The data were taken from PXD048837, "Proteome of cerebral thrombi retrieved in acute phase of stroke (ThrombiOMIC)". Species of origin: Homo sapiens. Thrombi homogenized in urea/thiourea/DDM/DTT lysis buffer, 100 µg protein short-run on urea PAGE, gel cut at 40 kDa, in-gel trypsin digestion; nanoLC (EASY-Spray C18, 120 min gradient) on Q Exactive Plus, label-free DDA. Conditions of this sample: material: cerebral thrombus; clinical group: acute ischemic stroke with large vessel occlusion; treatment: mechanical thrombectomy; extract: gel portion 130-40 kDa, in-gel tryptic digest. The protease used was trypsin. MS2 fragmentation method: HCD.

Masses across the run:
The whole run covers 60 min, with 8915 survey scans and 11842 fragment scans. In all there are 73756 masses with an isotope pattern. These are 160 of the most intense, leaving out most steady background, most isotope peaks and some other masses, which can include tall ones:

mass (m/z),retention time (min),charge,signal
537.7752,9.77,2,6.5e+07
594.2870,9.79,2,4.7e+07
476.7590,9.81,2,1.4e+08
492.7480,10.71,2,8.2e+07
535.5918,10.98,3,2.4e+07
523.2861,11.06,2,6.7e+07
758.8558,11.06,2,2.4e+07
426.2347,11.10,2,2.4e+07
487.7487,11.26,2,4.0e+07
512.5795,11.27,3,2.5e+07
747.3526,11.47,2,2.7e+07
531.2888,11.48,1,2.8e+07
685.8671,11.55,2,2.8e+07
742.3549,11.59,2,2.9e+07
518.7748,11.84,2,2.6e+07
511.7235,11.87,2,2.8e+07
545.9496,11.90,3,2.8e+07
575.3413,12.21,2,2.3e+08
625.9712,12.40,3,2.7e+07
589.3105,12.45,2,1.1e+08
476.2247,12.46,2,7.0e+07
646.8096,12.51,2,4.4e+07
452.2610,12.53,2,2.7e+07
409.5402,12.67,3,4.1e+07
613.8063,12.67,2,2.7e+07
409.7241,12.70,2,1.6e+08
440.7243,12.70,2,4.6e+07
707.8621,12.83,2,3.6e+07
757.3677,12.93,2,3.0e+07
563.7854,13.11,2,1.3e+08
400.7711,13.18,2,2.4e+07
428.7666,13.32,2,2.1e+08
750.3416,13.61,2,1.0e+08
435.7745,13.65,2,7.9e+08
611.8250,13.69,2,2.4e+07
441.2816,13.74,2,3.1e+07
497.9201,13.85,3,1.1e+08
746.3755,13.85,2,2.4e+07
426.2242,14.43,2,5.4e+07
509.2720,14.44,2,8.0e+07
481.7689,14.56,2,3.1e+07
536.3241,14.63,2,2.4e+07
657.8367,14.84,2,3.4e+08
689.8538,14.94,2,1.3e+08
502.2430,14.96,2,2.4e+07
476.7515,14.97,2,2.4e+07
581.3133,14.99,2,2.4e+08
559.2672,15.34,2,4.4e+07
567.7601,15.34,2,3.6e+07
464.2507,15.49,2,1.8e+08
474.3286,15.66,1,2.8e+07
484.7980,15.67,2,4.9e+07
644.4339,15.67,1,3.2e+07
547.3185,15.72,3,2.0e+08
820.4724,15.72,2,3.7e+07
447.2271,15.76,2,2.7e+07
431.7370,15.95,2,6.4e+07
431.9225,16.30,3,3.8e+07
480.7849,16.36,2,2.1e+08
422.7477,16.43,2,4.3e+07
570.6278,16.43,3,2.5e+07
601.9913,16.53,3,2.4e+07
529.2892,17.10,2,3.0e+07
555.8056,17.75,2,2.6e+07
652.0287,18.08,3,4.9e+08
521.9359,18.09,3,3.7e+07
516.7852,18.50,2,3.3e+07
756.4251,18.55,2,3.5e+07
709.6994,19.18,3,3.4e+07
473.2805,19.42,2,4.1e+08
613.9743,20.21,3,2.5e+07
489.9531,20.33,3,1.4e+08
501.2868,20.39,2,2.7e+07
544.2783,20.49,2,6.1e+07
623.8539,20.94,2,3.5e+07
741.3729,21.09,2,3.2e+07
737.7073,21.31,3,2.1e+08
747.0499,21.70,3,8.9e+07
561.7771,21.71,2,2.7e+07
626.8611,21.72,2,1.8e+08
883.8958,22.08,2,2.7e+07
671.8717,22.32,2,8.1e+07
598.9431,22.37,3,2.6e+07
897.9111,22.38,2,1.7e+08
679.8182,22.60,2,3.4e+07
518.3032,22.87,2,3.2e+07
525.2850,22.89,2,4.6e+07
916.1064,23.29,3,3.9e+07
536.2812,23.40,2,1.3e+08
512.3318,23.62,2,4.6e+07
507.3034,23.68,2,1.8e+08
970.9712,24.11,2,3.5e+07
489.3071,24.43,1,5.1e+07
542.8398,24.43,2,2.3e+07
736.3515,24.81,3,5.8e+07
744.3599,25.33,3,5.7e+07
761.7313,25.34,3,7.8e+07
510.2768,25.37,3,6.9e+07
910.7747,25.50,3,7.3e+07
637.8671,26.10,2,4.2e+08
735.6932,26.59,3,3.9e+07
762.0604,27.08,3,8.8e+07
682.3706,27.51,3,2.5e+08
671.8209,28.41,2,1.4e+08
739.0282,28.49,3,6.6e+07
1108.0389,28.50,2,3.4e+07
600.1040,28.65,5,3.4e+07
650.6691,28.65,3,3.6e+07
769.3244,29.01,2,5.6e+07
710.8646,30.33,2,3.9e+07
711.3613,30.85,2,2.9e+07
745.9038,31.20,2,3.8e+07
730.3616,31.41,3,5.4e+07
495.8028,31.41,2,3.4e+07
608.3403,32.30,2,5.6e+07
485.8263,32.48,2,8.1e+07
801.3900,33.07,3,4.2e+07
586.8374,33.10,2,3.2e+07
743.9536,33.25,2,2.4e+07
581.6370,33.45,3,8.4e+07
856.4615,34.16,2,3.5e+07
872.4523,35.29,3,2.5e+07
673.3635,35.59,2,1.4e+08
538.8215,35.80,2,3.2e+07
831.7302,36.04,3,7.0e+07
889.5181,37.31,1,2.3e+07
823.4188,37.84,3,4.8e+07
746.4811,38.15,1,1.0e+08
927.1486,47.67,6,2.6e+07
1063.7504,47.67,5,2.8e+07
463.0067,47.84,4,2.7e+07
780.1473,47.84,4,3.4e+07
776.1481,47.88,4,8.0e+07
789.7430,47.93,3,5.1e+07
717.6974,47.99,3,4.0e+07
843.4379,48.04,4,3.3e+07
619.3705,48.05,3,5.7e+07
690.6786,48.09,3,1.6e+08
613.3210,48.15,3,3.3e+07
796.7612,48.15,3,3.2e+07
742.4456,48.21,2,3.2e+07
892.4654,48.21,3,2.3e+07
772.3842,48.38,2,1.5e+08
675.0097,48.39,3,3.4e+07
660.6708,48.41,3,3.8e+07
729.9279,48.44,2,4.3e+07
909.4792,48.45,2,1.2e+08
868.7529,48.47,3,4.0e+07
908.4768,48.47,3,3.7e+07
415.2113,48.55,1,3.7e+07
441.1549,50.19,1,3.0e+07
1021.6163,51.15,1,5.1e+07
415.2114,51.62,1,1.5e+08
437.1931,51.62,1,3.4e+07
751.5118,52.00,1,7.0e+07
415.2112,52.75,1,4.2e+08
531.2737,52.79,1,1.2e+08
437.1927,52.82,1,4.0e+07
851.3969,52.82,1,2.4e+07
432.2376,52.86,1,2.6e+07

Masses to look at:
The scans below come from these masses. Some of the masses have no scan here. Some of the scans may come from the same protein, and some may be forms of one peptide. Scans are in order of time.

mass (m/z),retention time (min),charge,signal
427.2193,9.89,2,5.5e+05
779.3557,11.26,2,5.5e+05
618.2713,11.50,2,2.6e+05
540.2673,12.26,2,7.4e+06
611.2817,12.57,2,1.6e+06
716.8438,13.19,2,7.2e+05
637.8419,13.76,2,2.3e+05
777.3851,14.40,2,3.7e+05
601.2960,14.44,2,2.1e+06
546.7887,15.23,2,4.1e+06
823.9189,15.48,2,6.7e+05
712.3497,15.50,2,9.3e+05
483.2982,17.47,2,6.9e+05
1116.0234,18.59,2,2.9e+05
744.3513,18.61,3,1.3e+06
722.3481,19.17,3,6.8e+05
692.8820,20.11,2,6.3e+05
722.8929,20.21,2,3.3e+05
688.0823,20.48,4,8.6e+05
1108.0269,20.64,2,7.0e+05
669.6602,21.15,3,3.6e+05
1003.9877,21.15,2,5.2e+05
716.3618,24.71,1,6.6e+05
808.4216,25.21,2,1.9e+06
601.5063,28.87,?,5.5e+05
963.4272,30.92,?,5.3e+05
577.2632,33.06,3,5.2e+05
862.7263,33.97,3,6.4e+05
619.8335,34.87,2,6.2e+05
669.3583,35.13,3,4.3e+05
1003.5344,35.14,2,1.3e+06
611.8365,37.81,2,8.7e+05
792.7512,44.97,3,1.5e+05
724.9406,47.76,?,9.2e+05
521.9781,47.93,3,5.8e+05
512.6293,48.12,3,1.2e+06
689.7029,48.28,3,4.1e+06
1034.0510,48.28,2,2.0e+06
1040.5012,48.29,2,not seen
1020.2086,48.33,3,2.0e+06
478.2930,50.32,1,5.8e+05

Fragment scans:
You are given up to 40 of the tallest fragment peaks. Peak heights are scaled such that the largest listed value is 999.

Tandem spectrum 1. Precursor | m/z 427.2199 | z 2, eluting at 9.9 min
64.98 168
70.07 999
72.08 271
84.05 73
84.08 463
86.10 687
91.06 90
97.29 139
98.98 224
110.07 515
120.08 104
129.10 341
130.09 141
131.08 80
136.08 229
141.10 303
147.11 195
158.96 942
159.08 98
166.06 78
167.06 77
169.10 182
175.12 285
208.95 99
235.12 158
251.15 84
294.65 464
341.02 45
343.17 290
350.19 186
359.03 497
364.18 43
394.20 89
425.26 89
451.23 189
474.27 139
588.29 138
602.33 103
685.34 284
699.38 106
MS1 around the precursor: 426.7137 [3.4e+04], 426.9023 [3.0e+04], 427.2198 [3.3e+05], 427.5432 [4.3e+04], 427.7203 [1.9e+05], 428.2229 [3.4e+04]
Fragment assignments:
- 175.12: y1
- 451.23: y3
- 588.29: y4
- 294.65: y4++
- 685.34: y5
- 343.17: y5++
- 169.10: b2
- 141.10: a2
- 70.07: imm(P)
- 84.05: imm(E-H2O)
- 110.07: imm(H)
- 120.08: imm(F)
Sequence: PAPHFER
Confidence: probable, 90%
Other candidates: -
From: Protein 4.1 (EPB41, P11171) (or a close relative)

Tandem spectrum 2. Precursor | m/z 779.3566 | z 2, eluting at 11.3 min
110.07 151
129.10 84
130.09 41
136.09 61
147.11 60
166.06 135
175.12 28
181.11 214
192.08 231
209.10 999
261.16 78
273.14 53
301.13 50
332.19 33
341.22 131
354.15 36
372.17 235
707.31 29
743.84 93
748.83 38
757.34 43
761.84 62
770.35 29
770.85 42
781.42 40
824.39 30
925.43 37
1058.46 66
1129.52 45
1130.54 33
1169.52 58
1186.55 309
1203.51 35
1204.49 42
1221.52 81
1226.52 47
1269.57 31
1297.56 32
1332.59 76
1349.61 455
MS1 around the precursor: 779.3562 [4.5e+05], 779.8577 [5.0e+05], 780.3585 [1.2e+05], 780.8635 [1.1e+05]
Fragment assignments:
- 147.11: y1
- 261.16: y2
- 332.19: y3
- 824.39: y7
- 925.43: y8
- 1129.52: y10
- 1186.55: y11
- 1349.61: y12
- 743.84: y13++
- 209.10: b2
- 372.17: b3
- 1226.52: b11
- 1297.56: b12
- 129.10: y1-H2O
- 130.09: y1-NH3
- 707.31: y6-H2O
- 1169.52: y11-NH3
- 1332.59: y12-NH3
- 354.15: b3-H2O
- 181.11: a2
- 1269.57: a12
- 770.35: precursor-H2O++
- 770.85: precursor-NH3++
- 273.14: HY-CO internal
- 301.13: HY internal
- 110.07: imm(H)
Sequence: AHYGGFTVQNEANK with a sodium ion in place of a proton (+21.982 Da); the site is not settled
Confidence: probable, 90%
Other candidates: -
From: Fibrinogen beta chain (FGB, P02675)

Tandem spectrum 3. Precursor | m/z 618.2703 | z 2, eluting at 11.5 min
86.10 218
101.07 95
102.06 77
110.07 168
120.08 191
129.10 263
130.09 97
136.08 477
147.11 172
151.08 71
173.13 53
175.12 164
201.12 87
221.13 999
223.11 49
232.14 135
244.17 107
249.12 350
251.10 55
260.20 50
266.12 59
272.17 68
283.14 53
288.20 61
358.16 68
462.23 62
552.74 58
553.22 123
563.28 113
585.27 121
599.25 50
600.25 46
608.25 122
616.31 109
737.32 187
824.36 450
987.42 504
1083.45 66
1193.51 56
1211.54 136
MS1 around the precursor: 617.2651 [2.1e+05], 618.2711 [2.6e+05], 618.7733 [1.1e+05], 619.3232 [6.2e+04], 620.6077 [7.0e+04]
Fragment assignments:
- 175.12: y1
- 232.14: y2
- 462.23: y4
- 563.28: y5
- 737.32: y6
- 824.36: y7
- 987.42: y8
- 249.12: b2
- 221.13: a2
- 223.11: YS-CO internal
- 251.10: YS internal
- 102.06: imm(E)
- 120.08: imm(F)
- 136.08: imm(Y)
Sequence: TFYSC(+71.04)TTEGR
Confidence: confident, 99%
Other candidates: -
From: Fibronectin (FN1, P02751)

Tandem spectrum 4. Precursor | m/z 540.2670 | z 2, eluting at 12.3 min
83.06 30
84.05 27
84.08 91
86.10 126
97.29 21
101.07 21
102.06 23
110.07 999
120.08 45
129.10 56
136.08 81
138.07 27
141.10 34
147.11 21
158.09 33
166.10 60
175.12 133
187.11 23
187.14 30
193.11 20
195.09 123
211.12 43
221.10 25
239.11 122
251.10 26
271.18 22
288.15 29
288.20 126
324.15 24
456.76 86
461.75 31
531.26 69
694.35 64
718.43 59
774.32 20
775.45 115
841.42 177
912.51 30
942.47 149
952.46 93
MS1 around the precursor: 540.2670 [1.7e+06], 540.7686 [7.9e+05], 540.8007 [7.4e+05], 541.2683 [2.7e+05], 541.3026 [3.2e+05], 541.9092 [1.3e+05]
Fragment assignments:
- 175.12: y1
- 288.20: y2
- 694.35: y5
- 841.42: y6
- 942.47: y7
- 239.11: b2
- 158.09: y1-NH3
- 271.18: y2-NH3
- 221.10: b2-H2O
- 774.32: b6-H2O
- 211.12: a2
- 531.26: precursor-H2O++
- 84.05: imm(E-H2O)
- 86.10: imm(L/I)
- 102.06: imm(E)
- 110.07: imm(H)
- 120.08: imm(F)
- 136.08: imm(Y)
Sequence: HTFYNELR
Confidence: confident, 99%
Other candidates: -
From: Actin, cytoplasmic 2 (ACTG1, P63261) (or a close relative)

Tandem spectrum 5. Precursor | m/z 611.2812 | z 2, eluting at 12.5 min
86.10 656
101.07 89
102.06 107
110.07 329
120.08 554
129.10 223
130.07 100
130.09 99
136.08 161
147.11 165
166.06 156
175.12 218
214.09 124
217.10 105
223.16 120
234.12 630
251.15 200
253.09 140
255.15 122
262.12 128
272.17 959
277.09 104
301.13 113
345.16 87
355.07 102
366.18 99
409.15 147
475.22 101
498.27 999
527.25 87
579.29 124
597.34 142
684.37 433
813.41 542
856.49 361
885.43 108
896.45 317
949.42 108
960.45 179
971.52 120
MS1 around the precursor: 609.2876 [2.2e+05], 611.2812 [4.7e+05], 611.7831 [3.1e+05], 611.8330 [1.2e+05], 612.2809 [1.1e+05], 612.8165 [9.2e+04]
Fragment assignments:
- 175.12: y1
- 272.17: y2
- 498.27: y4
- 597.34: y5
- 684.37: y6
- 813.41: y7
- 960.45: y8
- 262.12: b2
- 409.15: b3
- 255.15: y2-NH3
- 896.45: y8-CH4SO
- 345.16: b3-CH4SO
- 234.12: a2
- 277.09: M(+15.99)E internal
- 102.06: imm(E)
- 120.08: imm(F)
Sequence: NFM(+15.99)ESVPEPR
Confidence: confident, 99%
Other candidates: -
From: Protein 4.1 (EPB41, P11171)

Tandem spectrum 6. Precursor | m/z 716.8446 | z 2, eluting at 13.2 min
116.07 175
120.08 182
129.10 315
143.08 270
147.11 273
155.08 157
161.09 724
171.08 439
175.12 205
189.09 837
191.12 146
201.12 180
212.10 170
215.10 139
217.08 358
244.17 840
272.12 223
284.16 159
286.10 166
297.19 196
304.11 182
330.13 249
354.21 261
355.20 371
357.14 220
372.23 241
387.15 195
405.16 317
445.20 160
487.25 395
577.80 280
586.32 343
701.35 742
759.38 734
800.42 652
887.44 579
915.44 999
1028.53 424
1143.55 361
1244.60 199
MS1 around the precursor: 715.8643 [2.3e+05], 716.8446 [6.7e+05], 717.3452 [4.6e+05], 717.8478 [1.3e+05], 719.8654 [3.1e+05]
Fragment assignments:
- 147.11: y1
- 244.17: y2
- 372.23: y3
- 487.25: y4
- 586.32: y5
- 701.35: y6
- 800.42: y7
- 915.44: y8
- 1028.53: y9
- 1143.55: y10
- 1244.60: y11
- 189.09: b2
- 405.16: b4
- 129.10: y1-H2O
- 354.21: y3-H2O
- 355.20: y3-NH3
- 171.08: b2-H2O
- 272.12: b3-H2O
- 387.15: b4-H2O
- 161.09: a2
- 215.10: DV internal
- 217.08: TD internal
- 286.10: STD-H2O internal
- 304.11: STD internal
- 330.13: DVD internal
- 445.20: TDLD internal
Sequence: TSTDLDVDVDQPK
Confidence: confident, 99%
Other candidates: -
From: Latent-transforming growth factor beta-binding protein 1 (LTBP1, Q14766)

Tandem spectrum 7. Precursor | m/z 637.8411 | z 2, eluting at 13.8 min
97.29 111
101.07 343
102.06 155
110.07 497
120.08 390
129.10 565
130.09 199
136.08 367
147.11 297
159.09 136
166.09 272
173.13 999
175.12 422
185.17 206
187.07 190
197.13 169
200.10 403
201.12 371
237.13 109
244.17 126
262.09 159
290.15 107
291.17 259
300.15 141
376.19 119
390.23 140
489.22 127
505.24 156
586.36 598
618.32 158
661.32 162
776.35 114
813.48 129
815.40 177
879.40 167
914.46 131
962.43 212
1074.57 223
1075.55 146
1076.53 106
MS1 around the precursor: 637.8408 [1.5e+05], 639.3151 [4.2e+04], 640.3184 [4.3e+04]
Fragment assignments:
- 147.11: y1
- 291.17: y3
- 390.23: y4
- 586.36: y6
- 813.48: y8
- 1074.57: y10
- 201.12: b2
- 129.10: y1-H2O
- 130.09: y1-NH3
- 173.13: a2
- 489.22: SC(+71.04)NI internal
Sequence: TVSC(+71.04)NIPVVSGK
Confidence: confident, 99%
Other candidates: -
From: Fibrinogen beta chain (FGB, P02675)

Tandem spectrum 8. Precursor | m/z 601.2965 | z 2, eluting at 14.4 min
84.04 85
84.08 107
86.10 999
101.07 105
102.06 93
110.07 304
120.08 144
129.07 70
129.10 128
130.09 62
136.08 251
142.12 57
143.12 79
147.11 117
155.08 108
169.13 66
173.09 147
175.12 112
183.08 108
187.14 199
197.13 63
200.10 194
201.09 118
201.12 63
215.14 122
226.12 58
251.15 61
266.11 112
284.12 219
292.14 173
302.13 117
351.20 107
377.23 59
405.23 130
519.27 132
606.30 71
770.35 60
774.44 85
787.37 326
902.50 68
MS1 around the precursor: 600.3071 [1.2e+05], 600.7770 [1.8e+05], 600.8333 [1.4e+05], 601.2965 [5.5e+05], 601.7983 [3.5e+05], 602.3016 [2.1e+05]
Fragment assignments:
- 787.37: y7
- 201.09: b2
- 302.13: b3
- 770.35: y7-NH3
- 183.08: b2-H2O
- 284.12: b3-H2O
- 102.06: a1
- 173.09: a2
- 155.08: PG internal
- 187.14: TI-CO internal
- 197.13: TI-H2O internal
- 215.14: TI internal
- 251.15: HL internal
- 292.14: PGH internal
- 405.23: IPGH internal
- 606.30: PGHLNS internal
- 84.04: imm(E-H2O)
- 86.10: imm(L/I)
- 110.07: imm(H)
- 136.08: imm(Y)
Sequence: EATIPGHLNSY
Confidence: possible, 60%
Other candidates: -
From: Fibronectin (FN1, P02751), if the peptide is right

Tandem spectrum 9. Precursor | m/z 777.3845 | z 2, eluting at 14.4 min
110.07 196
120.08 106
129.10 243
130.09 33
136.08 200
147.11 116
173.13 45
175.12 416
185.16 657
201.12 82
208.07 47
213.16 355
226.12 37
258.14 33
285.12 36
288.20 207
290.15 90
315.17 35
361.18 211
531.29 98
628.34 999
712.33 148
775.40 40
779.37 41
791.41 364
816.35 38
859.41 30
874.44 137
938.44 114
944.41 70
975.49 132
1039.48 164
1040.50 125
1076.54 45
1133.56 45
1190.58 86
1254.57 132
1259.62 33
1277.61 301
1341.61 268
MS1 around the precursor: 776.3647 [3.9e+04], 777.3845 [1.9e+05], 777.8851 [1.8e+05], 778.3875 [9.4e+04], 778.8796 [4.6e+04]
Fragment assignments:
- 175.12: y1
- 290.15: y2
- 361.18: y3
- 531.29: y5
- 628.34: y6
- 791.41: y7
- 938.44: y8
- 1039.48: y9
- 1254.57: y12
- 1341.61: y13
- 213.16: b2
- 874.44: y8-CH4SO
- 975.49: y9-CH4SO
- 1076.54: y10-CH4SO
- 1133.56: y11-CH4SO
- 1190.58: y12-CH4SO
- 1277.61: y13-CH4SO
- 185.16: a2
- 173.13: LS-CO internal
- 201.12: LS internal
- 258.14: LSG internal
- 315.17: LSGG internal
- 136.08: imm(Y)
Sequence: VLSGGTTM(+15.99)YPGIADR
Confidence: confident, 99%
Other candidates: -
From: Actin, cytoplasmic 2 (ACTG1, P63261) (or a close relative)

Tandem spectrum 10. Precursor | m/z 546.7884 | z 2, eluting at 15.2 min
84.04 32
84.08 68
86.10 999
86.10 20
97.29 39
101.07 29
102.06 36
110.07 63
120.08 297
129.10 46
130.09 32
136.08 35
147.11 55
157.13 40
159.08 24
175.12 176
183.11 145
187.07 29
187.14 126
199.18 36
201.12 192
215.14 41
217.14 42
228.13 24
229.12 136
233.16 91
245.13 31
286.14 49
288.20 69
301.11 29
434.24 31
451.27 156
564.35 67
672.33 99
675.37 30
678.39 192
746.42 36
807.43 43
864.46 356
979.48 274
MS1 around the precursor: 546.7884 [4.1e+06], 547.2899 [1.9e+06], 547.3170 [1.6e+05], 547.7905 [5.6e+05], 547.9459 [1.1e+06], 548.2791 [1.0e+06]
Fragment assignments:
- 175.12: y1
- 288.20: y2
- 451.27: y3
- 564.35: y4
- 678.39: y5
- 807.43: y6
- 864.46: y7
- 979.48: y8
- 229.12: b2
- 286.14: b3
- 434.24: y3-NH3
- 201.12: a2
- 159.08: GE-CO internal
- 187.07: GE internal
- 228.13: NI internal
- 301.11: GEN internal
- 84.04: imm(E-H2O)
- 86.10: imm(L/I)
- 102.06: imm(E)
- 136.08: imm(Y)
Sequence: LDGENIYIR
Confidence: confident, 99%
Other candidates: -
From: Protein 4.1 (EPB41, P11171)

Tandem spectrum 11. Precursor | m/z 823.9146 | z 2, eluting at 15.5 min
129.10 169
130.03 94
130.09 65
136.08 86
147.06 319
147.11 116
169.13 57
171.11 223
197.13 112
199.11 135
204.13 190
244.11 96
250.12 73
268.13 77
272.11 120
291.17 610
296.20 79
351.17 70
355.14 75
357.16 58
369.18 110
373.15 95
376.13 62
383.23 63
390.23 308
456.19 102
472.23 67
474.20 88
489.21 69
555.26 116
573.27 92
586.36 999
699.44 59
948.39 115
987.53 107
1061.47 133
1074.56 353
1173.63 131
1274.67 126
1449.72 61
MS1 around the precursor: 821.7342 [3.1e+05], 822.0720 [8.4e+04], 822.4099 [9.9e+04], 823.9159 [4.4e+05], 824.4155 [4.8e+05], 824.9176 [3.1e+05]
Compared with scan 7, the neutral mass is about 372.15 Da heavier. Recurring here: scan 7's y1, y3, y4, y6 and y10. Shifted by that mass: that scan's b2 to 573.27 (b5 here).
Fragment assignments:
- 147.11: y1
- 204.13: y2
- 291.17: y3
- 390.23: y4
- 586.36: y6
- 699.44: y7
- 987.53: y9
- 1074.56: y10
- 1173.63: y11
- 1274.67: y12
- 199.11: b2
- 373.15: b3
- 474.20: b4
- 573.27: b5
- 948.39: b8
- 1061.47: b9
- 129.10: y1-H2O
- 130.09: y1-NH3
- 355.14: b3-H2O
- 456.19: b4-H2O
- 555.26: b5-H2O
- 171.11: a2
- 169.13: PV-CO internal
- 197.13: PV internal
- 244.11: PC(+71.04)-CO internal
- 272.11: PC(+71.04) internal
- 296.20: PVV internal
- 376.13: SC(+71.04)N internal
- 383.23: PVVS internal
- 472.23: PC(+71.04)TV internal
- 489.21: SC(+71.04)NI internal
Sequence: TPC(+71.04)TVSC(+71.04)NIPVVSGK
Confidence: confident, 99%
Other candidates: -
From: Fibrinogen beta chain (FGB, P02675)

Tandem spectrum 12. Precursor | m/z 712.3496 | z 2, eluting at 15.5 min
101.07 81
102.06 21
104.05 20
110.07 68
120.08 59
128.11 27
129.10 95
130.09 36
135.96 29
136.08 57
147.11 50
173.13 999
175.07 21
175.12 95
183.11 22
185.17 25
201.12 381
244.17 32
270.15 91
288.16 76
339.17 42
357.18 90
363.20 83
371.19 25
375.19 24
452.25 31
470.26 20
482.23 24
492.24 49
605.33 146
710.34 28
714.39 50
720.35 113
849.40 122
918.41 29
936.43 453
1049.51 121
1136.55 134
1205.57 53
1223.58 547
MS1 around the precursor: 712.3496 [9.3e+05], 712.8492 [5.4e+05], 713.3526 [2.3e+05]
Fragment assignments:
- 175.12: y1
- 363.20: y3
- 492.24: y4
- 605.33: y5
- 720.35: y6
- 849.40: y7
- 936.43: y8
- 1049.51: y9
- 1136.55: y10
- 1223.58: y11
- 201.12: b2
- 288.16: b3
- 375.19: b4
- 918.41: y8-H2O
- 1205.57: y11-H2O
- 183.11: b2-H2O
- 270.15: b3-H2O
- 357.18: b4-H2O
- 470.26: b5-H2O
- 173.13: a2
- 175.07: SS internal
- 102.06: imm(E)
Sequence: TVSSLSEDLESTR
Confidence: confident, 99%
Other candidates: -
From: Multimerin-1 (MMRN1, Q13201)

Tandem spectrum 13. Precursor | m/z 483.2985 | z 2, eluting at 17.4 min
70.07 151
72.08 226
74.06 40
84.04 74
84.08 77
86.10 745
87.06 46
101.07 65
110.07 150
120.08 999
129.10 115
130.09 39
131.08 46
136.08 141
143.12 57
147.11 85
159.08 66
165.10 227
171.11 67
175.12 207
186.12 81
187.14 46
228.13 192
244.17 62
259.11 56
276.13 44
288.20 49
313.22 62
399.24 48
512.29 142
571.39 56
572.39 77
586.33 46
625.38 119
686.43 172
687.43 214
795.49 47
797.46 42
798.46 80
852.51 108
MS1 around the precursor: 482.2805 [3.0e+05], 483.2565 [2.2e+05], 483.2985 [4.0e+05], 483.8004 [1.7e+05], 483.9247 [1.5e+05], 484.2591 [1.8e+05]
Fragment assignments:
- 175.12: y1
- 288.20: y2
- 512.29: y4
- 625.38: y5
- 795.49: y7
- 852.51: y8
- 171.11: b2
- 228.13: b3
- 143.12: a2
- 86.10: imm(L/I)
- 110.07: imm(H)
Sequence: LGGLLSHLR
Confidence: confident, 99%
Other candidates: -
From: E3 ubiquitin-protein ligase RNF123 (RNF123, Q5XPI4)

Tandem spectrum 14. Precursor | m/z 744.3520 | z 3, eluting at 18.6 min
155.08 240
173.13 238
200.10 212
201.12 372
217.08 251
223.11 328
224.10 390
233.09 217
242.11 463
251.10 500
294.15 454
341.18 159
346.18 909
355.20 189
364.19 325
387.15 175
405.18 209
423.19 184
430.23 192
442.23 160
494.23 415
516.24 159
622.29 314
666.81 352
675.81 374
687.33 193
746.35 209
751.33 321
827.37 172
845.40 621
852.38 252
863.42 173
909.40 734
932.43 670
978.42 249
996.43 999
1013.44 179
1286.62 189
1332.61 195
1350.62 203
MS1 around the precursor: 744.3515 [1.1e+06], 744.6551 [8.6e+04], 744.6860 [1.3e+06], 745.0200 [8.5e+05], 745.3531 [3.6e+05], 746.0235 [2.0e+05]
Fragment assignments:
- 294.15: y2
- 423.19: y3
- 494.23: y4
- 622.29: y5
- 751.33: y6
- 852.38: y7
- 909.40: y8
- 996.43: y9
- 1350.62: y13
- 675.81: y13++
- 251.10: b2
- 364.19: b3
- 405.18: y3-H2O
- 430.23: y4-CH4SO
- 687.33: y6-CH4SO
- 845.40: y8-CH4SO
- 932.43: y9-CH4SO
- 978.42: y9-H2O
- 1286.62: y13-CH4SO
- 1332.61: y13-H2O
- 666.81: y13-H2O++
- 233.09: b2-H2O
- 346.18: b3-H2O
- 223.11: a2
- 155.08: PG internal
- 173.13: SI-CO internal
- 200.10: QA internal
- 201.12: SI internal
- 217.08: SE internal
- 224.10: PGS-H2O internal
- 242.11: PGS internal
- 355.20: PGSL internal
- 442.23: PGSLS internal
Sequence: YSILSESTPGSLSGTEQAEM(+15.99)K
Confidence: confident, 99%
Other candidates: -
From: Ankyrin-1 (ANK1, P16157)

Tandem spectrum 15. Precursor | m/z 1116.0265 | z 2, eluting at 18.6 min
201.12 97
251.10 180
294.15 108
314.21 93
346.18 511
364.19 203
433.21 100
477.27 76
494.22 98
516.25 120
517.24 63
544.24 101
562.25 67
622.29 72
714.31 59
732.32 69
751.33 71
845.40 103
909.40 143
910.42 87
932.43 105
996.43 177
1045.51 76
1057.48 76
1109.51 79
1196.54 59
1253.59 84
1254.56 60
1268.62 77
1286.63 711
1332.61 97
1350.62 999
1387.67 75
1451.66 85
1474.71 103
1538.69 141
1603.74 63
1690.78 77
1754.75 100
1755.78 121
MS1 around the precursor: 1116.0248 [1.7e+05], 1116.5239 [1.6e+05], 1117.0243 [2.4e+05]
Same neutral mass as scan 14, in a different charge state and at about the same time. Shared peaks include scan 14's b3, y2, y4, y5, y6, y8, y9 and y13.
Fragment assignments:
- 294.15: y2
- 494.22: y4
- 622.29: y5
- 751.33: y6
- 909.40: y8
- 996.43: y9
- 1109.51: y10
- 1196.54: y11
- 1253.59: y12
- 1350.62: y13
- 1451.66: y14
- 1538.69: y15
- 1754.75: y17
- 251.10: b2
- 364.19: b3
- 477.27: b4
- 845.40: y8-CH4SO
- 932.43: y9-CH4SO
- 1045.51: y10-CH4SO
- 1286.63: y13-CH4SO
- 1332.61: y13-H2O
- 1387.67: y14-CH4SO
- 1603.74: y16-CH4SO
- 1690.78: y17-CH4SO
- 346.18: b3-H2O
- 201.12: SI internal
- 314.21: SIL internal
Sequence: YSILSESTPGSLSGTEQAEM(+15.99)K
Confidence: confident, 99%
Other candidates: -
From: Ankyrin-1 (ANK1, P16157)

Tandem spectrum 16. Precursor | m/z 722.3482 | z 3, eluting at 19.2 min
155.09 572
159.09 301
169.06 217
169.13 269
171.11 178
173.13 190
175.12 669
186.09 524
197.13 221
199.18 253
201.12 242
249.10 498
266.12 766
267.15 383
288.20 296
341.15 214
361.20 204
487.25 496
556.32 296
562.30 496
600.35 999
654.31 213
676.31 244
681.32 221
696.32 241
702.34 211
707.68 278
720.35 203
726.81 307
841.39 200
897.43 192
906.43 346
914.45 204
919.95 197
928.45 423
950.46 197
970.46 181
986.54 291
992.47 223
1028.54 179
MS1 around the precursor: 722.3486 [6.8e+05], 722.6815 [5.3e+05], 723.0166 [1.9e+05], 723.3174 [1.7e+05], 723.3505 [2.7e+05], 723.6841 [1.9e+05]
Fragment assignments:
- 175.12: y1
- 288.20: y2
- 600.35: y5
- 1028.54: y9
- 950.46: y16++
- 266.12: b2
- 726.81: b12++
- 249.10: b2-NH3
- 361.20: b3-H2O
Sequence: HQLYIDETVNSNIPTNLR and a calcium ion in place of two protons (+37.947 Da), position not fixed by the fragments
Confidence: possible, 40%
Other candidates: -
From: Fibrinogen beta chain (FGB, P02675), if the peptide is right

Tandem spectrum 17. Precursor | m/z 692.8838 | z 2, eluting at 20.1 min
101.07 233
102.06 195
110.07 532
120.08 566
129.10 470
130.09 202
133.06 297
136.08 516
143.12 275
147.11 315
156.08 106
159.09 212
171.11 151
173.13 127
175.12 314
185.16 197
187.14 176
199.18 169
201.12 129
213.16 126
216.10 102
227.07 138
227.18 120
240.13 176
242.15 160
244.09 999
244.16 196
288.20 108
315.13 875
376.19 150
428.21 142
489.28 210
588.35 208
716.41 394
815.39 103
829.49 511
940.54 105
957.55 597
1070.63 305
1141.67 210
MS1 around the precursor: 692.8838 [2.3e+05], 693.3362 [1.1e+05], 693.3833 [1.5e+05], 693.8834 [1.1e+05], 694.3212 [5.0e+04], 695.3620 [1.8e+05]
Fragment assignments:
- 175.12: y1
- 376.19: y3
- 489.28: y4
- 588.35: y5
- 716.41: y6
- 829.49: y7
- 957.55: y8
- 1070.63: y9
- 1141.67: y10
- 244.09: b2
- 315.13: b3
- 428.21: b4
- 227.07: b2-NH3
- 216.10: a2
- 185.16: VL-CO internal
- 213.16: VL internal
- 242.15: LQ internal
- 101.07: imm(Q)
Sequence: DQALQLQVLNSR
Confidence: confident, 99%
Other candidates: -
From: Multimerin-1 (MMRN1, Q13201)

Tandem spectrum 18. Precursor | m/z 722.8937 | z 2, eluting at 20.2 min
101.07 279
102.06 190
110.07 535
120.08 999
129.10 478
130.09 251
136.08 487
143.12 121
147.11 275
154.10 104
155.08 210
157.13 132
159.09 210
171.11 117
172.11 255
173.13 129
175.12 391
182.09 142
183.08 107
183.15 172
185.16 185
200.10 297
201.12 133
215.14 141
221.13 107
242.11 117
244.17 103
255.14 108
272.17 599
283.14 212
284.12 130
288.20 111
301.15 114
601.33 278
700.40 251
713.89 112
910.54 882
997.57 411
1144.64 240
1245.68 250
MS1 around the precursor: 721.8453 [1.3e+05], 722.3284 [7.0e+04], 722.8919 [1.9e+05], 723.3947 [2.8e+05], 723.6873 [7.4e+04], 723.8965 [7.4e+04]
Fragment assignments:
- 175.12: y1
- 272.17: y2
- 601.33: y5
- 700.40: y6
- 910.54: y8
- 997.57: y9
- 1144.64: y10
- 1245.68: y11
- 200.10: b2
- 301.15: b3
- 255.14: y2-NH3
- 182.09: b2-H2O
- 183.08: b2-NH3
- 283.14: b3-H2O
- 284.12: b3-NH3
- 101.07: a1
- 172.11: a2
- 713.89: precursor-H2O++
- 173.13: VT-CO internal
- 201.12: VT internal
- 102.06: imm(E)
- 120.08: imm(F)
Sequence: QATFSPIVTVEPR
Confidence: confident, 99%
Other candidates: -
From: Ankyrin-1 (ANK1, P16157)

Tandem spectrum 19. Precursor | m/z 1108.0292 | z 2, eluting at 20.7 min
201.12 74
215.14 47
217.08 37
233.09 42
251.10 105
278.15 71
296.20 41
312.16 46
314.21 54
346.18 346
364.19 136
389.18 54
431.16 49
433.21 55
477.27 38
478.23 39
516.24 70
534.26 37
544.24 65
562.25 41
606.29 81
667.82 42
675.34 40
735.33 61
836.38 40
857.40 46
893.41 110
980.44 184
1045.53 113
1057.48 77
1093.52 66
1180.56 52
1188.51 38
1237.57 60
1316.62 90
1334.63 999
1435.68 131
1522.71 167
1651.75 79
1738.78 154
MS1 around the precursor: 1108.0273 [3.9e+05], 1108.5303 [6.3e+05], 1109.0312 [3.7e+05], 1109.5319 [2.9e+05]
Relative to scan 14, this peptide measures about 15.99 Da lighter. Shared peaks include scan 14's b2 and b3. Shifted by that mass: that scan's y2 to 278.15, y4 to 478.23, y5 to 606.29, y6 to 735.33, y7 to 836.38.
Fragment assignments:
- 278.15: y2
- 478.23: y4
- 606.29: y5
- 735.33: y6
- 836.38: y7
- 893.41: y8
- 980.44: y9
- 1093.52: y10
- 1180.56: y11
- 1237.57: y12
- 1334.63: y13
- 667.82: y13++
- 1435.68: y14
- 1522.71: y15
- 1651.75: y16
- 1738.78: y17
- 251.10: b2
- 364.19: b3
- 477.27: b4
- 389.18: y3-H2O
- 1316.62: y13-H2O
- 233.09: b2-H2O
- 346.18: b3-H2O
- 675.34: b6-H2O
- 201.12: SI internal
- 217.08: SE internal
- 296.20: SIL-H2O internal
- 314.21: SIL internal
Sequence: YSILSESTPGSLSGTEQAEMK
Confidence: confident, 99%
Other candidates: -
From: Ankyrin-1 (ANK1, P16157)

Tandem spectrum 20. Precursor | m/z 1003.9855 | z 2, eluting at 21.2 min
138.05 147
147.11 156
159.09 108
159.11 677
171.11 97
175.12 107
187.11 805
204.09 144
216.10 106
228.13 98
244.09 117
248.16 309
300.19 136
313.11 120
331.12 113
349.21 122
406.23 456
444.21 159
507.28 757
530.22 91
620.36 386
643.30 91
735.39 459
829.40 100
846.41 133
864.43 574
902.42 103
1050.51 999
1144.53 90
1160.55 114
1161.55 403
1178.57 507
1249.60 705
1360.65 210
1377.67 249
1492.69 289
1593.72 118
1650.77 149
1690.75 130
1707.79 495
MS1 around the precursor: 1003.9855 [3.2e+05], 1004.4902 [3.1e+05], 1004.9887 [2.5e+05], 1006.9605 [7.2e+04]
Fragment assignments:
- 147.11: y1
- 248.16: y2
- 349.21: y3
- 406.23: y4
- 507.28: y5
- 620.36: y6
- 735.39: y7
- 864.43: y8
- 1050.51: y9
- 1178.57: y10
- 1249.60: y11
- 1377.67: y12
- 1492.69: y13
- 1650.77: y15
- 1707.79: y16
- 187.11: b2
- 300.19: b3
- 829.40: b9
- 846.41: y8-H2O
- 1160.55: y10-H2O
- 1161.55: y10-NH3
- 1360.65: y12-NH3
- 1690.75: y16-NH3
- 902.42: y17-NH3++
- 159.11: a2
- 171.11: IG internal
- 216.10: GGT internal
- 228.13: IGG internal
- 244.09: DQ internal
- 331.12: GGTD internal
- 159.09: imm(W)
Sequence: SVIGGTDQAQWEDITGTTK
Confidence: confident, 99%
Other candidates: -
From: Ankyrin-1 (ANK1, P16157)

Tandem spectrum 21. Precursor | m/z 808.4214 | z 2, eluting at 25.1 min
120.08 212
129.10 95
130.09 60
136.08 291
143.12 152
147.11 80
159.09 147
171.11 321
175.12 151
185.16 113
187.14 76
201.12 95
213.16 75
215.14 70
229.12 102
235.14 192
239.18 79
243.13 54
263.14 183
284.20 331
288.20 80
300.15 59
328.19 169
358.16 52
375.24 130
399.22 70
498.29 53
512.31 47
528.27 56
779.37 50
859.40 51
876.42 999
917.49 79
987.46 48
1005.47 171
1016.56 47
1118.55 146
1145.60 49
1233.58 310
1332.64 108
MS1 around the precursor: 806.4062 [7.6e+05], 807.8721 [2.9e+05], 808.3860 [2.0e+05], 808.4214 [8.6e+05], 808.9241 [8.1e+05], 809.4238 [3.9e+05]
Fragment assignments:
- 175.12: y1
- 288.20: y2
- 375.24: y3
- 779.37: y7
- 876.42: y8
- 1005.47: y9
- 1118.55: y10
- 1233.58: y11
- 1332.64: y12
- 171.11: b2
- 284.20: b3
- 498.29: b5
- 859.40: y8-NH3
- 987.46: y9-H2O
- 143.12: a2
- 185.16: VL-CO internal
- 201.12: SI internal
- 213.16: VL internal
- 215.14: LE-CO internal
- 229.12: DL internal
- 243.13: LE internal
- 328.19: LVD internal
- 358.16: DLE internal
Sequence: AVLVDLEPGTMDSIR
Confidence: confident, 99%
Other candidates: -
From: Tubulin beta-1 chain (TUBB1, Q9H4B7)

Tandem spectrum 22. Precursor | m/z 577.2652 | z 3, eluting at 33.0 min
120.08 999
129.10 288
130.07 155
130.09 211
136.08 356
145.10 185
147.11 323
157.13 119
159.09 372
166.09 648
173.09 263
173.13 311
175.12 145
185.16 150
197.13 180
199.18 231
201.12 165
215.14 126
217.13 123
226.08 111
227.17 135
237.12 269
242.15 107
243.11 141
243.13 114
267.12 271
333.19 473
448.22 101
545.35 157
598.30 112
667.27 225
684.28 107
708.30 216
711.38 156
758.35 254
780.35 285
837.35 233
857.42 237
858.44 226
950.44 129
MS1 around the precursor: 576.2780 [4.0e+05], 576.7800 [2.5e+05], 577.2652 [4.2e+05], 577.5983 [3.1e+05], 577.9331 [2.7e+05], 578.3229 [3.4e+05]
Fragment assignments:
- 147.11: y1
- 333.19: y2
- 448.22: y3
- 708.30: y5
- 837.35: y6
- 950.44: y7
- 667.27: b6
- 780.35: b7
- 129.10: y1-H2O
- 130.09: y1-NH3
- 159.09: imm(W)
Sequence: M(+15.99)GPTELLIEMEDWK and a sodium ion in place of a proton (+21.982 Da), position not fixed by the fragments
Confidence: probable, 85%
Other candidates: -
From: Fibrinogen beta chain (FGB, P02675)

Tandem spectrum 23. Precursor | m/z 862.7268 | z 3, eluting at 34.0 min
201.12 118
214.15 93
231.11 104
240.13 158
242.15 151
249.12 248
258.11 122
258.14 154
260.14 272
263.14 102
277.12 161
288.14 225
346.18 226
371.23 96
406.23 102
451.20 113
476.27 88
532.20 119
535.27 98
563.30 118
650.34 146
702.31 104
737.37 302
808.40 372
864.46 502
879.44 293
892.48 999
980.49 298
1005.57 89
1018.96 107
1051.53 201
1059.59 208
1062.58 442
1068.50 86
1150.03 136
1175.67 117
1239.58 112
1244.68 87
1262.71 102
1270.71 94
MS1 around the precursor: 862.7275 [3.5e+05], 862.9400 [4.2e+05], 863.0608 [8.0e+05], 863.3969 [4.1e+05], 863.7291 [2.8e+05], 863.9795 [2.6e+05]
Fragment assignments:
- 476.27: y4
- 563.30: y5
- 650.34: y6
- 737.37: y7
- 808.40: y8
- 879.44: y9
- 980.49: y10
- 1051.53: y11
- 1018.96: y19++
- 1068.50: y20++
- 1150.03: y21++
- 288.14: b2
- 451.20: b3
- 258.14: y2-H2O
- 260.14: a2
Sequence: LC(+71.04)YVALDFEQEMATAASSSSLEK plus a sodium ion in place of a proton (+21.982 Da), site not determined
Confidence: probable, 90%
Other candidates: -
From: Actin, cytoplasmic 2 (ACTG1, P63261) (or a close relative)

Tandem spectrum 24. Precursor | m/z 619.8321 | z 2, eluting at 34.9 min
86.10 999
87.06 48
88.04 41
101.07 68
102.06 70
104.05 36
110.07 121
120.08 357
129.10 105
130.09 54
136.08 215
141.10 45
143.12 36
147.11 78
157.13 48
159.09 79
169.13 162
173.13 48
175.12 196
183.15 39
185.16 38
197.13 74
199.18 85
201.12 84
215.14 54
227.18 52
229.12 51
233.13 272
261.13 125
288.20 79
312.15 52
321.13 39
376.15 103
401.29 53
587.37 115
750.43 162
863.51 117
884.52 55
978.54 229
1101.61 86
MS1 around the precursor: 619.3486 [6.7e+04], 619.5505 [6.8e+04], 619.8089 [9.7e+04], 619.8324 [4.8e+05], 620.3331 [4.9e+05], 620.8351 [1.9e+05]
Fragment assignments:
- 175.12: y1
- 288.20: y2
- 401.29: y3
- 587.37: y4
- 750.43: y5
- 863.51: y6
- 978.54: y7
- 261.13: b2
- 376.15: b3
- 197.13: b2-CH4SO
- 312.15: b3-CH4SO
- 233.13: a2
- 199.18: LL-CO internal
- 201.12: LD-CO internal
- 227.18: LL internal
- 229.12: LD internal
- 86.10: imm(L/I)
- 88.04: imm(D)
- 104.05: imm(M)
- 136.08: imm(Y)
- 159.09: imm(W)
Sequence: M(+15.99)LDIYWLLR
Confidence: confident, 99%
Other candidates: -
From: E3 ubiquitin-protein ligase RNF123 (RNF123, Q5XPI4)

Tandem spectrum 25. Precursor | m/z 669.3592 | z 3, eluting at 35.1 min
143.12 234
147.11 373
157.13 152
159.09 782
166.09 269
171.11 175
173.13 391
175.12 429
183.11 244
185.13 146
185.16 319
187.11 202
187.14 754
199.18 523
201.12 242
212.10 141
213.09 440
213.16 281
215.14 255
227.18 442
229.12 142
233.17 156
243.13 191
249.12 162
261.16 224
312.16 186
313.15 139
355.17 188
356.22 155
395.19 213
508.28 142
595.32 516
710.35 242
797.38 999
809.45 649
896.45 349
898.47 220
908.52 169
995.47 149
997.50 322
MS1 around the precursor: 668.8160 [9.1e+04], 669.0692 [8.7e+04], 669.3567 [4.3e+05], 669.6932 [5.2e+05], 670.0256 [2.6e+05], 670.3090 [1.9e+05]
Fragment assignments:
- 175.12: y1
- 508.28: y4
- 595.32: y5
- 710.35: y6
- 797.38: y7
- 896.45: y8
- 997.50: y9
- 355.17: b3-H2O
- 312.16: PDV internal
- 159.09: imm(W)
Sequence: WSVIVIPDVTVSDSGLYR
Confidence: probable, 90%
Other candidates: -
From: CD226 antigen (CD226, Q15762)

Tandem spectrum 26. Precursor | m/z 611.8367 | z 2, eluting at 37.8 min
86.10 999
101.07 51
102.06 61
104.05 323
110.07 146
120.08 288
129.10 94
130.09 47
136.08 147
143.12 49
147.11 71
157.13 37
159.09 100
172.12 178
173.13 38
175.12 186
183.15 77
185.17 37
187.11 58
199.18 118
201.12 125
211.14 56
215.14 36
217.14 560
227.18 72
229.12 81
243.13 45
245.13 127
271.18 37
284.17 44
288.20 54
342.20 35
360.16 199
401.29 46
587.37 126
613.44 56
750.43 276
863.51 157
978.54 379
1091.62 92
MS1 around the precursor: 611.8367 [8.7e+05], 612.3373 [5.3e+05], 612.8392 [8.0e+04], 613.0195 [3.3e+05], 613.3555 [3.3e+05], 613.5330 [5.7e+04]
Compared with scan 24, the neutral mass is about 15.99 Da lighter. Shared peaks include scan 24's y1, y2, y3, y4, y5, y6 and y7. Moved by the same mass: scan 24's b2 to 245.13, b3 to 360.16.
Fragment assignments:
- 175.12: y1
- 288.20: y2
- 401.29: y3
- 587.37: y4
- 750.43: y5
- 863.51: y6
- 978.54: y7
- 1091.62: y8
- 245.13: b2
- 360.16: b3
- 271.18: y2-NH3
- 217.14: a2
- 199.18: LL-CO internal
- 201.12: LD-CO internal
- 227.18: LL internal
- 229.12: LD internal
- 342.20: LDI internal
- 86.10: imm(L/I)
- 104.05: imm(M)
- 136.08: imm(Y)
- 159.09: imm(W)
Sequence: MLDIYWLLR
Confidence: confident, 99%
Other candidates: -
From: E3 ubiquitin-protein ligase RNF123 (RNF123, Q5XPI4)

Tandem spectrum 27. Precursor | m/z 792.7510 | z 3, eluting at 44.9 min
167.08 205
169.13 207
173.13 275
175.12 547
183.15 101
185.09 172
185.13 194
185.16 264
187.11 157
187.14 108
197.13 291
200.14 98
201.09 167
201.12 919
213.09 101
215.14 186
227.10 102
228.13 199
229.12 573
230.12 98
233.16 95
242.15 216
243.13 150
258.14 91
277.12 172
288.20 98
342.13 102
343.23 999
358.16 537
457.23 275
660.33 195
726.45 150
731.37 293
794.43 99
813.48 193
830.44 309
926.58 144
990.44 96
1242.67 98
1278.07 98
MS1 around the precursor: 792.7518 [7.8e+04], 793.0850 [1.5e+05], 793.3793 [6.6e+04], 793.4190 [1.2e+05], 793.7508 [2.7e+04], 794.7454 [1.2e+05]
Fragment assignments:
- 343.23: y3
- 726.45: y7
- 813.48: y8
- 926.58: y9
- 229.12: b2
- 358.16: b3
- 457.23: b4
- 990.44: b9
- 830.44: y16-H2O++
- 201.12: a2
- 169.13: VP-CO internal
- 197.13: VP internal
- 200.14: NL-CO internal
- 201.09: AE internal
- 215.14: IE-CO internal
- 228.13: NL internal
- 243.13: IE internal
- 258.14: LSG internal
Sequence: DIEVLEGM(+15.99)SLFAELSGNLVPVK
Confidence: probable, 90%
Other candidates: -
From: Ankyrin-1 (ANK1, P16157)

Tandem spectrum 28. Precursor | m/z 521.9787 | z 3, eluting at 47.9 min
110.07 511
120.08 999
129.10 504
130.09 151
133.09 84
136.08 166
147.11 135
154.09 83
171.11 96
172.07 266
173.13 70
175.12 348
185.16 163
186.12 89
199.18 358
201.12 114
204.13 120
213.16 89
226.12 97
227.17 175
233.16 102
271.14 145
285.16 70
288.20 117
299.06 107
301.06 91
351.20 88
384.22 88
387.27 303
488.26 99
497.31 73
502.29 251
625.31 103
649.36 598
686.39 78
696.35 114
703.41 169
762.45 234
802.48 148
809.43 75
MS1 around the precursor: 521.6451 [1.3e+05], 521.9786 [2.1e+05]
Fragment assignments:
- 175.12: y1
- 288.20: y2
- 387.27: y3
- 502.29: y4
- 649.36: y5
- 762.45: y6
- 703.41: b6
- 802.48: b7
- 186.12: b3-H2O++
- 686.39: b6-NH3
- 173.13: LS-CO internal
- 185.16: VL-CO internal
- 199.18: LL-CO internal
- 201.12: LS internal
- 213.16: VL internal
- 227.17: LL internal
- 120.08: imm(F)
Sequence: KFLLSNVLFDVLR
Confidence: confident, 99%
Other candidates: -
From: E3 ubiquitin-protein ligase RNF123 (RNF123, Q5XPI4)

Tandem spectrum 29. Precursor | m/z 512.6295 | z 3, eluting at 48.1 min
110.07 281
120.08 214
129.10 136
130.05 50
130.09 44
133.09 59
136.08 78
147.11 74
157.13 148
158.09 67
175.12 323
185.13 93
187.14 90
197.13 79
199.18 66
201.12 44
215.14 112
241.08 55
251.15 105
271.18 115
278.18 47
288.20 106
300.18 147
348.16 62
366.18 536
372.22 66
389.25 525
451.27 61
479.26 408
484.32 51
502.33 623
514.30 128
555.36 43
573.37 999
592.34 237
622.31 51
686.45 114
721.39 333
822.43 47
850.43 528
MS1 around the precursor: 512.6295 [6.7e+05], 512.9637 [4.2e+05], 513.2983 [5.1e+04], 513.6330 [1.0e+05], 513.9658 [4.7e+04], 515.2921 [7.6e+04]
Fragment assignments:
- 175.12: y1
- 288.20: y2
- 389.25: y3
- 502.33: y4
- 573.37: y5
- 686.45: y6
- 366.18: b3
- 479.26: b4
- 592.34: b5
- 721.39: b6
- 850.43: b7
- 158.09: y1-NH3
- 271.18: y2-NH3
- 372.22: y3-NH3
- 484.32: y4-H2O
- 555.36: y5-H2O
- 278.18: y5-H2O++
- 348.16: b3-H2O
- 201.12: a2
- 451.27: a4
- 822.43: a7
- 157.13: IA-CO internal
- 185.13: IA internal
- 187.14: LT-CO internal
- 197.13: LT-H2O internal
- 215.14: LT internal
- 251.15: LH internal
- 110.07: imm(H)
Sequence: DLHLLEEIALTLR
Confidence: confident, 99%
Other candidates: -
From: Utrophin (UTRN, P46939)

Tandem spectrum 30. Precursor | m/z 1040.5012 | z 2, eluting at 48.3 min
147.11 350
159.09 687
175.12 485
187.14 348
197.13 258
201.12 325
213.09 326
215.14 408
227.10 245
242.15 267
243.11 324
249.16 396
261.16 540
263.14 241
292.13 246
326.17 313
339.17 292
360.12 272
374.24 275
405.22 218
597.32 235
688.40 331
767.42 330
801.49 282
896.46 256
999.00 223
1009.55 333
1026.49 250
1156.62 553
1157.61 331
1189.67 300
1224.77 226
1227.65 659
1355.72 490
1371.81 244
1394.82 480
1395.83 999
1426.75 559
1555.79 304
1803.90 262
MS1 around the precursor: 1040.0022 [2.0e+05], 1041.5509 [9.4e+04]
Fragment assignments:
- 175.12: y1
- 597.32: y4
- 767.42: y6
- 896.46: y7
- 1009.55: y8
- 1156.62: y9
- 1227.65: y10
- 1355.72: y11
- 1426.75: y12
- 1555.79: y13
- 1803.90: y15
- 360.12: b3-NH3
Sequence: QM(+15.99)TFEAQAFLEAVQFFR at M+1
Confidence: probable, 95%
Other candidates: -
From: Protein Niban 1 (NIBAN1, Q9BZQ8)

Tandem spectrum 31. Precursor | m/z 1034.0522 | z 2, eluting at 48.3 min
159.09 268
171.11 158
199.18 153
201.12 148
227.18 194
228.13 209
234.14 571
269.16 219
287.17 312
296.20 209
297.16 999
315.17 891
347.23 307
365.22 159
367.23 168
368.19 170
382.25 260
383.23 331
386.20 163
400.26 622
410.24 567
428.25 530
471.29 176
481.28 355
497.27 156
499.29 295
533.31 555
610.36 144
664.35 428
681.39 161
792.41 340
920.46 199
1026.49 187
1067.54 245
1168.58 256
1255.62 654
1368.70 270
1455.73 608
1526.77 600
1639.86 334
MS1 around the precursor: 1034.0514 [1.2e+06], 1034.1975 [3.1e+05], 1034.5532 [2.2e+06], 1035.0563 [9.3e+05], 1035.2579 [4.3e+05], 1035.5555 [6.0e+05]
Fragment assignments:
- 234.14: y2
- 347.23: y3
- 533.31: y4
- 664.35: y5
- 792.41: y6
- 920.46: y7
- 1067.54: y8
- 1168.58: y9
- 1255.62: y10
- 1368.70: y11
- 1455.73: y12
- 1526.77: y13
- 1639.86: y14
- 171.11: b2
- 228.13: b3
- 315.17: b4
- 428.25: b5
- 297.16: b4-H2O
- 410.24: b5-H2O
- 681.39: b8-H2O
- 287.17: a4
- 400.26: a5
- 199.18: IL-CO internal
- 201.12: SI internal
- 227.18: IL internal
- 159.09: imm(W)
Sequence: IGGSILASLSTFQQMWISK
Confidence: confident, 99%
Other candidates: -
From: Actin, cytoplasmic 2 (ACTG1, P63261) (or a close relative)

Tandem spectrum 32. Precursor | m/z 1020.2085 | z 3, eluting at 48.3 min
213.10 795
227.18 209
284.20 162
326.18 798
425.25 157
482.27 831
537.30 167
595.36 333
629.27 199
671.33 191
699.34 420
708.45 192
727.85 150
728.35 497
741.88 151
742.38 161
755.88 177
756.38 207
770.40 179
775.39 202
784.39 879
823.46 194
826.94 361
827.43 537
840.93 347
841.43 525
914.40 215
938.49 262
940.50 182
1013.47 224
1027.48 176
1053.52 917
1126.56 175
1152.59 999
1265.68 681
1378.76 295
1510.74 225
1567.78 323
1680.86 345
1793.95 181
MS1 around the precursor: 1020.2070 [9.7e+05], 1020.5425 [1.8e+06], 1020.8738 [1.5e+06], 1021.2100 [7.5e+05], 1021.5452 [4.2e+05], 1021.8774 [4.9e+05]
Fragment assignments:
- 213.10: y2
- 326.18: y3
- 425.25: y4
- 482.27: y5
- 595.36: y6
- 708.45: y7
- 823.46: y8
- 938.49: y9
- 1053.52: y10
- 1152.59: y11
- 1265.68: y12
- 1378.76: y13
- 1510.74: b15
- 755.88: b15++
- 1567.78: b16
- 784.39: b16++
- 1680.86: b17
- 840.93: b17++
- 1793.95: b18
- 537.30: b6-H2O
- 775.39: b16-H2O++
- 227.18: LL internal
- 284.20: GLL internal
- 756.38: b15++ iso1
- 841.43: b17++ iso1
Sequence: LGPSTVVLDHTGGFEGLLLVDDDLLGVIGH
Confidence: probable, 90%
Other candidates: -
From: E3 ubiquitin-protein ligase RNF123 (RNF123, Q5XPI4)

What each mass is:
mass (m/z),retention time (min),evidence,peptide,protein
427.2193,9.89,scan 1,PAPHFER,EPB41 (or a close relative)
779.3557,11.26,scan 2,"AHYGGFTVQNEANK, carrying a sodium ion in place of a proton (+21.982 Da) at an undetermined site",FGB
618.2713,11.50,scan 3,TFYSC(+71.04)TTEGR,FN1
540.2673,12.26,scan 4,HTFYNELR,ACTG1 (or a close relative)
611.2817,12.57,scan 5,NFM(+15.99)ESVPEPR,EPB41
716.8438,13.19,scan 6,TSTDLDVDVDQPK,LTBP1
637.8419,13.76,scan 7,TVSC(+71.04)NIPVVSGK,FGB
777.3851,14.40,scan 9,VLSGGTTM(+15.99)YPGIADR,ACTG1 (or a close relative)
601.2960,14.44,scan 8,EATIPGHLNSY (uncertain),"FN1, if the peptide is right"
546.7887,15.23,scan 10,LDGENIYIR,EPB41
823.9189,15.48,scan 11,TPC(+71.04)TVSC(+71.04)NIPVVSGK,FGB
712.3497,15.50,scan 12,TVSSLSEDLESTR,MMRN1
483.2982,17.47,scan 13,LGGLLSHLR,RNF123
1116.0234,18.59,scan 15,YSILSESTPGSLSGTEQAEM(+15.99)K,ANK1
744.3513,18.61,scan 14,YSILSESTPGSLSGTEQAEM(+15.99)K,ANK1
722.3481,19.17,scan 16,"HQLYIDETVNSNIPTNLR, carrying a calcium ion in place of two protons (+37.947 Da) at an undetermined site (only a guess)","FGB, if the peptide is right"
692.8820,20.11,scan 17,DQALQLQVLNSR,MMRN1
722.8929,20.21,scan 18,QATFSPIVTVEPR,ANK1
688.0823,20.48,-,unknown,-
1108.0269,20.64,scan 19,YSILSESTPGSLSGTEQAEMK,ANK1
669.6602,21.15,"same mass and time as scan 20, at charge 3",SVIGGTDQAQWEDITGTTK,ANK1
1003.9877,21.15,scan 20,SVIGGTDQAQWEDITGTTK,ANK1
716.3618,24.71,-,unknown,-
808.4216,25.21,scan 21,AVLVDLEPGTMDSIR,TUBB1
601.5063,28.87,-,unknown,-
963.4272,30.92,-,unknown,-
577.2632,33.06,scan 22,M(+15.99)GPTELLIEMEDWK with a sodium ion in place of a proton (+21.982 Da) (unlocalised),FGB
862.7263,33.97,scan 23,"LC(+71.04)YVALDFEQEMATAASSSSLEK and a sodium ion in place of a proton (+21.982 Da), position not fixed by the fragments",ACTG1 (or a close relative)
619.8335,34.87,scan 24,M(+15.99)LDIYWLLR,RNF123
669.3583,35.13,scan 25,WSVIVIPDVTVSDSGLYR,CD226
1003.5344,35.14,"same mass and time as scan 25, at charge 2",WSVIVIPDVTVSDSGLYR,CD226
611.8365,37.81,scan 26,MLDIYWLLR,RNF123
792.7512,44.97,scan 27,DIEVLEGM(+15.99)SLFAELSGNLVPVK,ANK1
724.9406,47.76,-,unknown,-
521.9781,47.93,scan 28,KFLLSNVLFDVLR,RNF123
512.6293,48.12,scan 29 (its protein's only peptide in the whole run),DLHLLEEIALTLR,UTRN (rests on one peptide)
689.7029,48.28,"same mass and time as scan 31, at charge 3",IGGSILASLSTFQQMWISK,ACTG1 (or a close relative)
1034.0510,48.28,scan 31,IGGSILASLSTFQQMWISK,ACTG1 (or a close relative)
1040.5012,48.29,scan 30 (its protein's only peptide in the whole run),QM(+15.99)TFEAQAFLEAVQFFR at M+1,NIBAN1 (rests on one peptide)
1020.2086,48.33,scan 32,LGPSTVVLDHTGGFEGLLLVDDDLLGVIGH,RNF123
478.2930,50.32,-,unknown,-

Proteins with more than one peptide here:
- Scans 1, 5 and 10: 3 peptides of Protein 4.1 (EPB41, P11171). These scans cover residues 527-533, 654-662 and 691-700 of its 864 residues. 1 of the peptides could also come from a close relative.
- Scans 2, 7, 11 and 22: 4 peptides of Fibrinogen beta chain (FGB, P02675). These scans cover residues 225-239, 335-348 and 354-367 of its 491 residues. Scan 16 may belong here too.
- Scans 4, 9, 23 and 31: 4 peptides of Actin, cytoplasmic 2 (ACTG1, P63261). These scans cover residues 88-95, 216-238, 298-312 and 341-359 of its 375 residues. Each could also come from a close relative.
- Scans 12 and 17: 2 peptides of Multimerin-1 (MMRN1, Q13201). These scans cover residues 412-424 and 891-902 of its 1228 residues.
- Scans 13, 24, 26, 28 and 32: 4 peptides of E3 ubiquitin-protein ligase RNF123 (RNF123, Q5XPI4). These scans cover residues 89-118, 419-431, 605-613 and 835-843 of its 1314 residues.
- Scans 14, 15, 18, 19, 20 and 27: 4 peptides of Ankyrin-1 (ANK1, P16157). These scans cover residues 1125-1137, 1175-1193, 1284-1305 and 1386-1406 of its 1881 residues.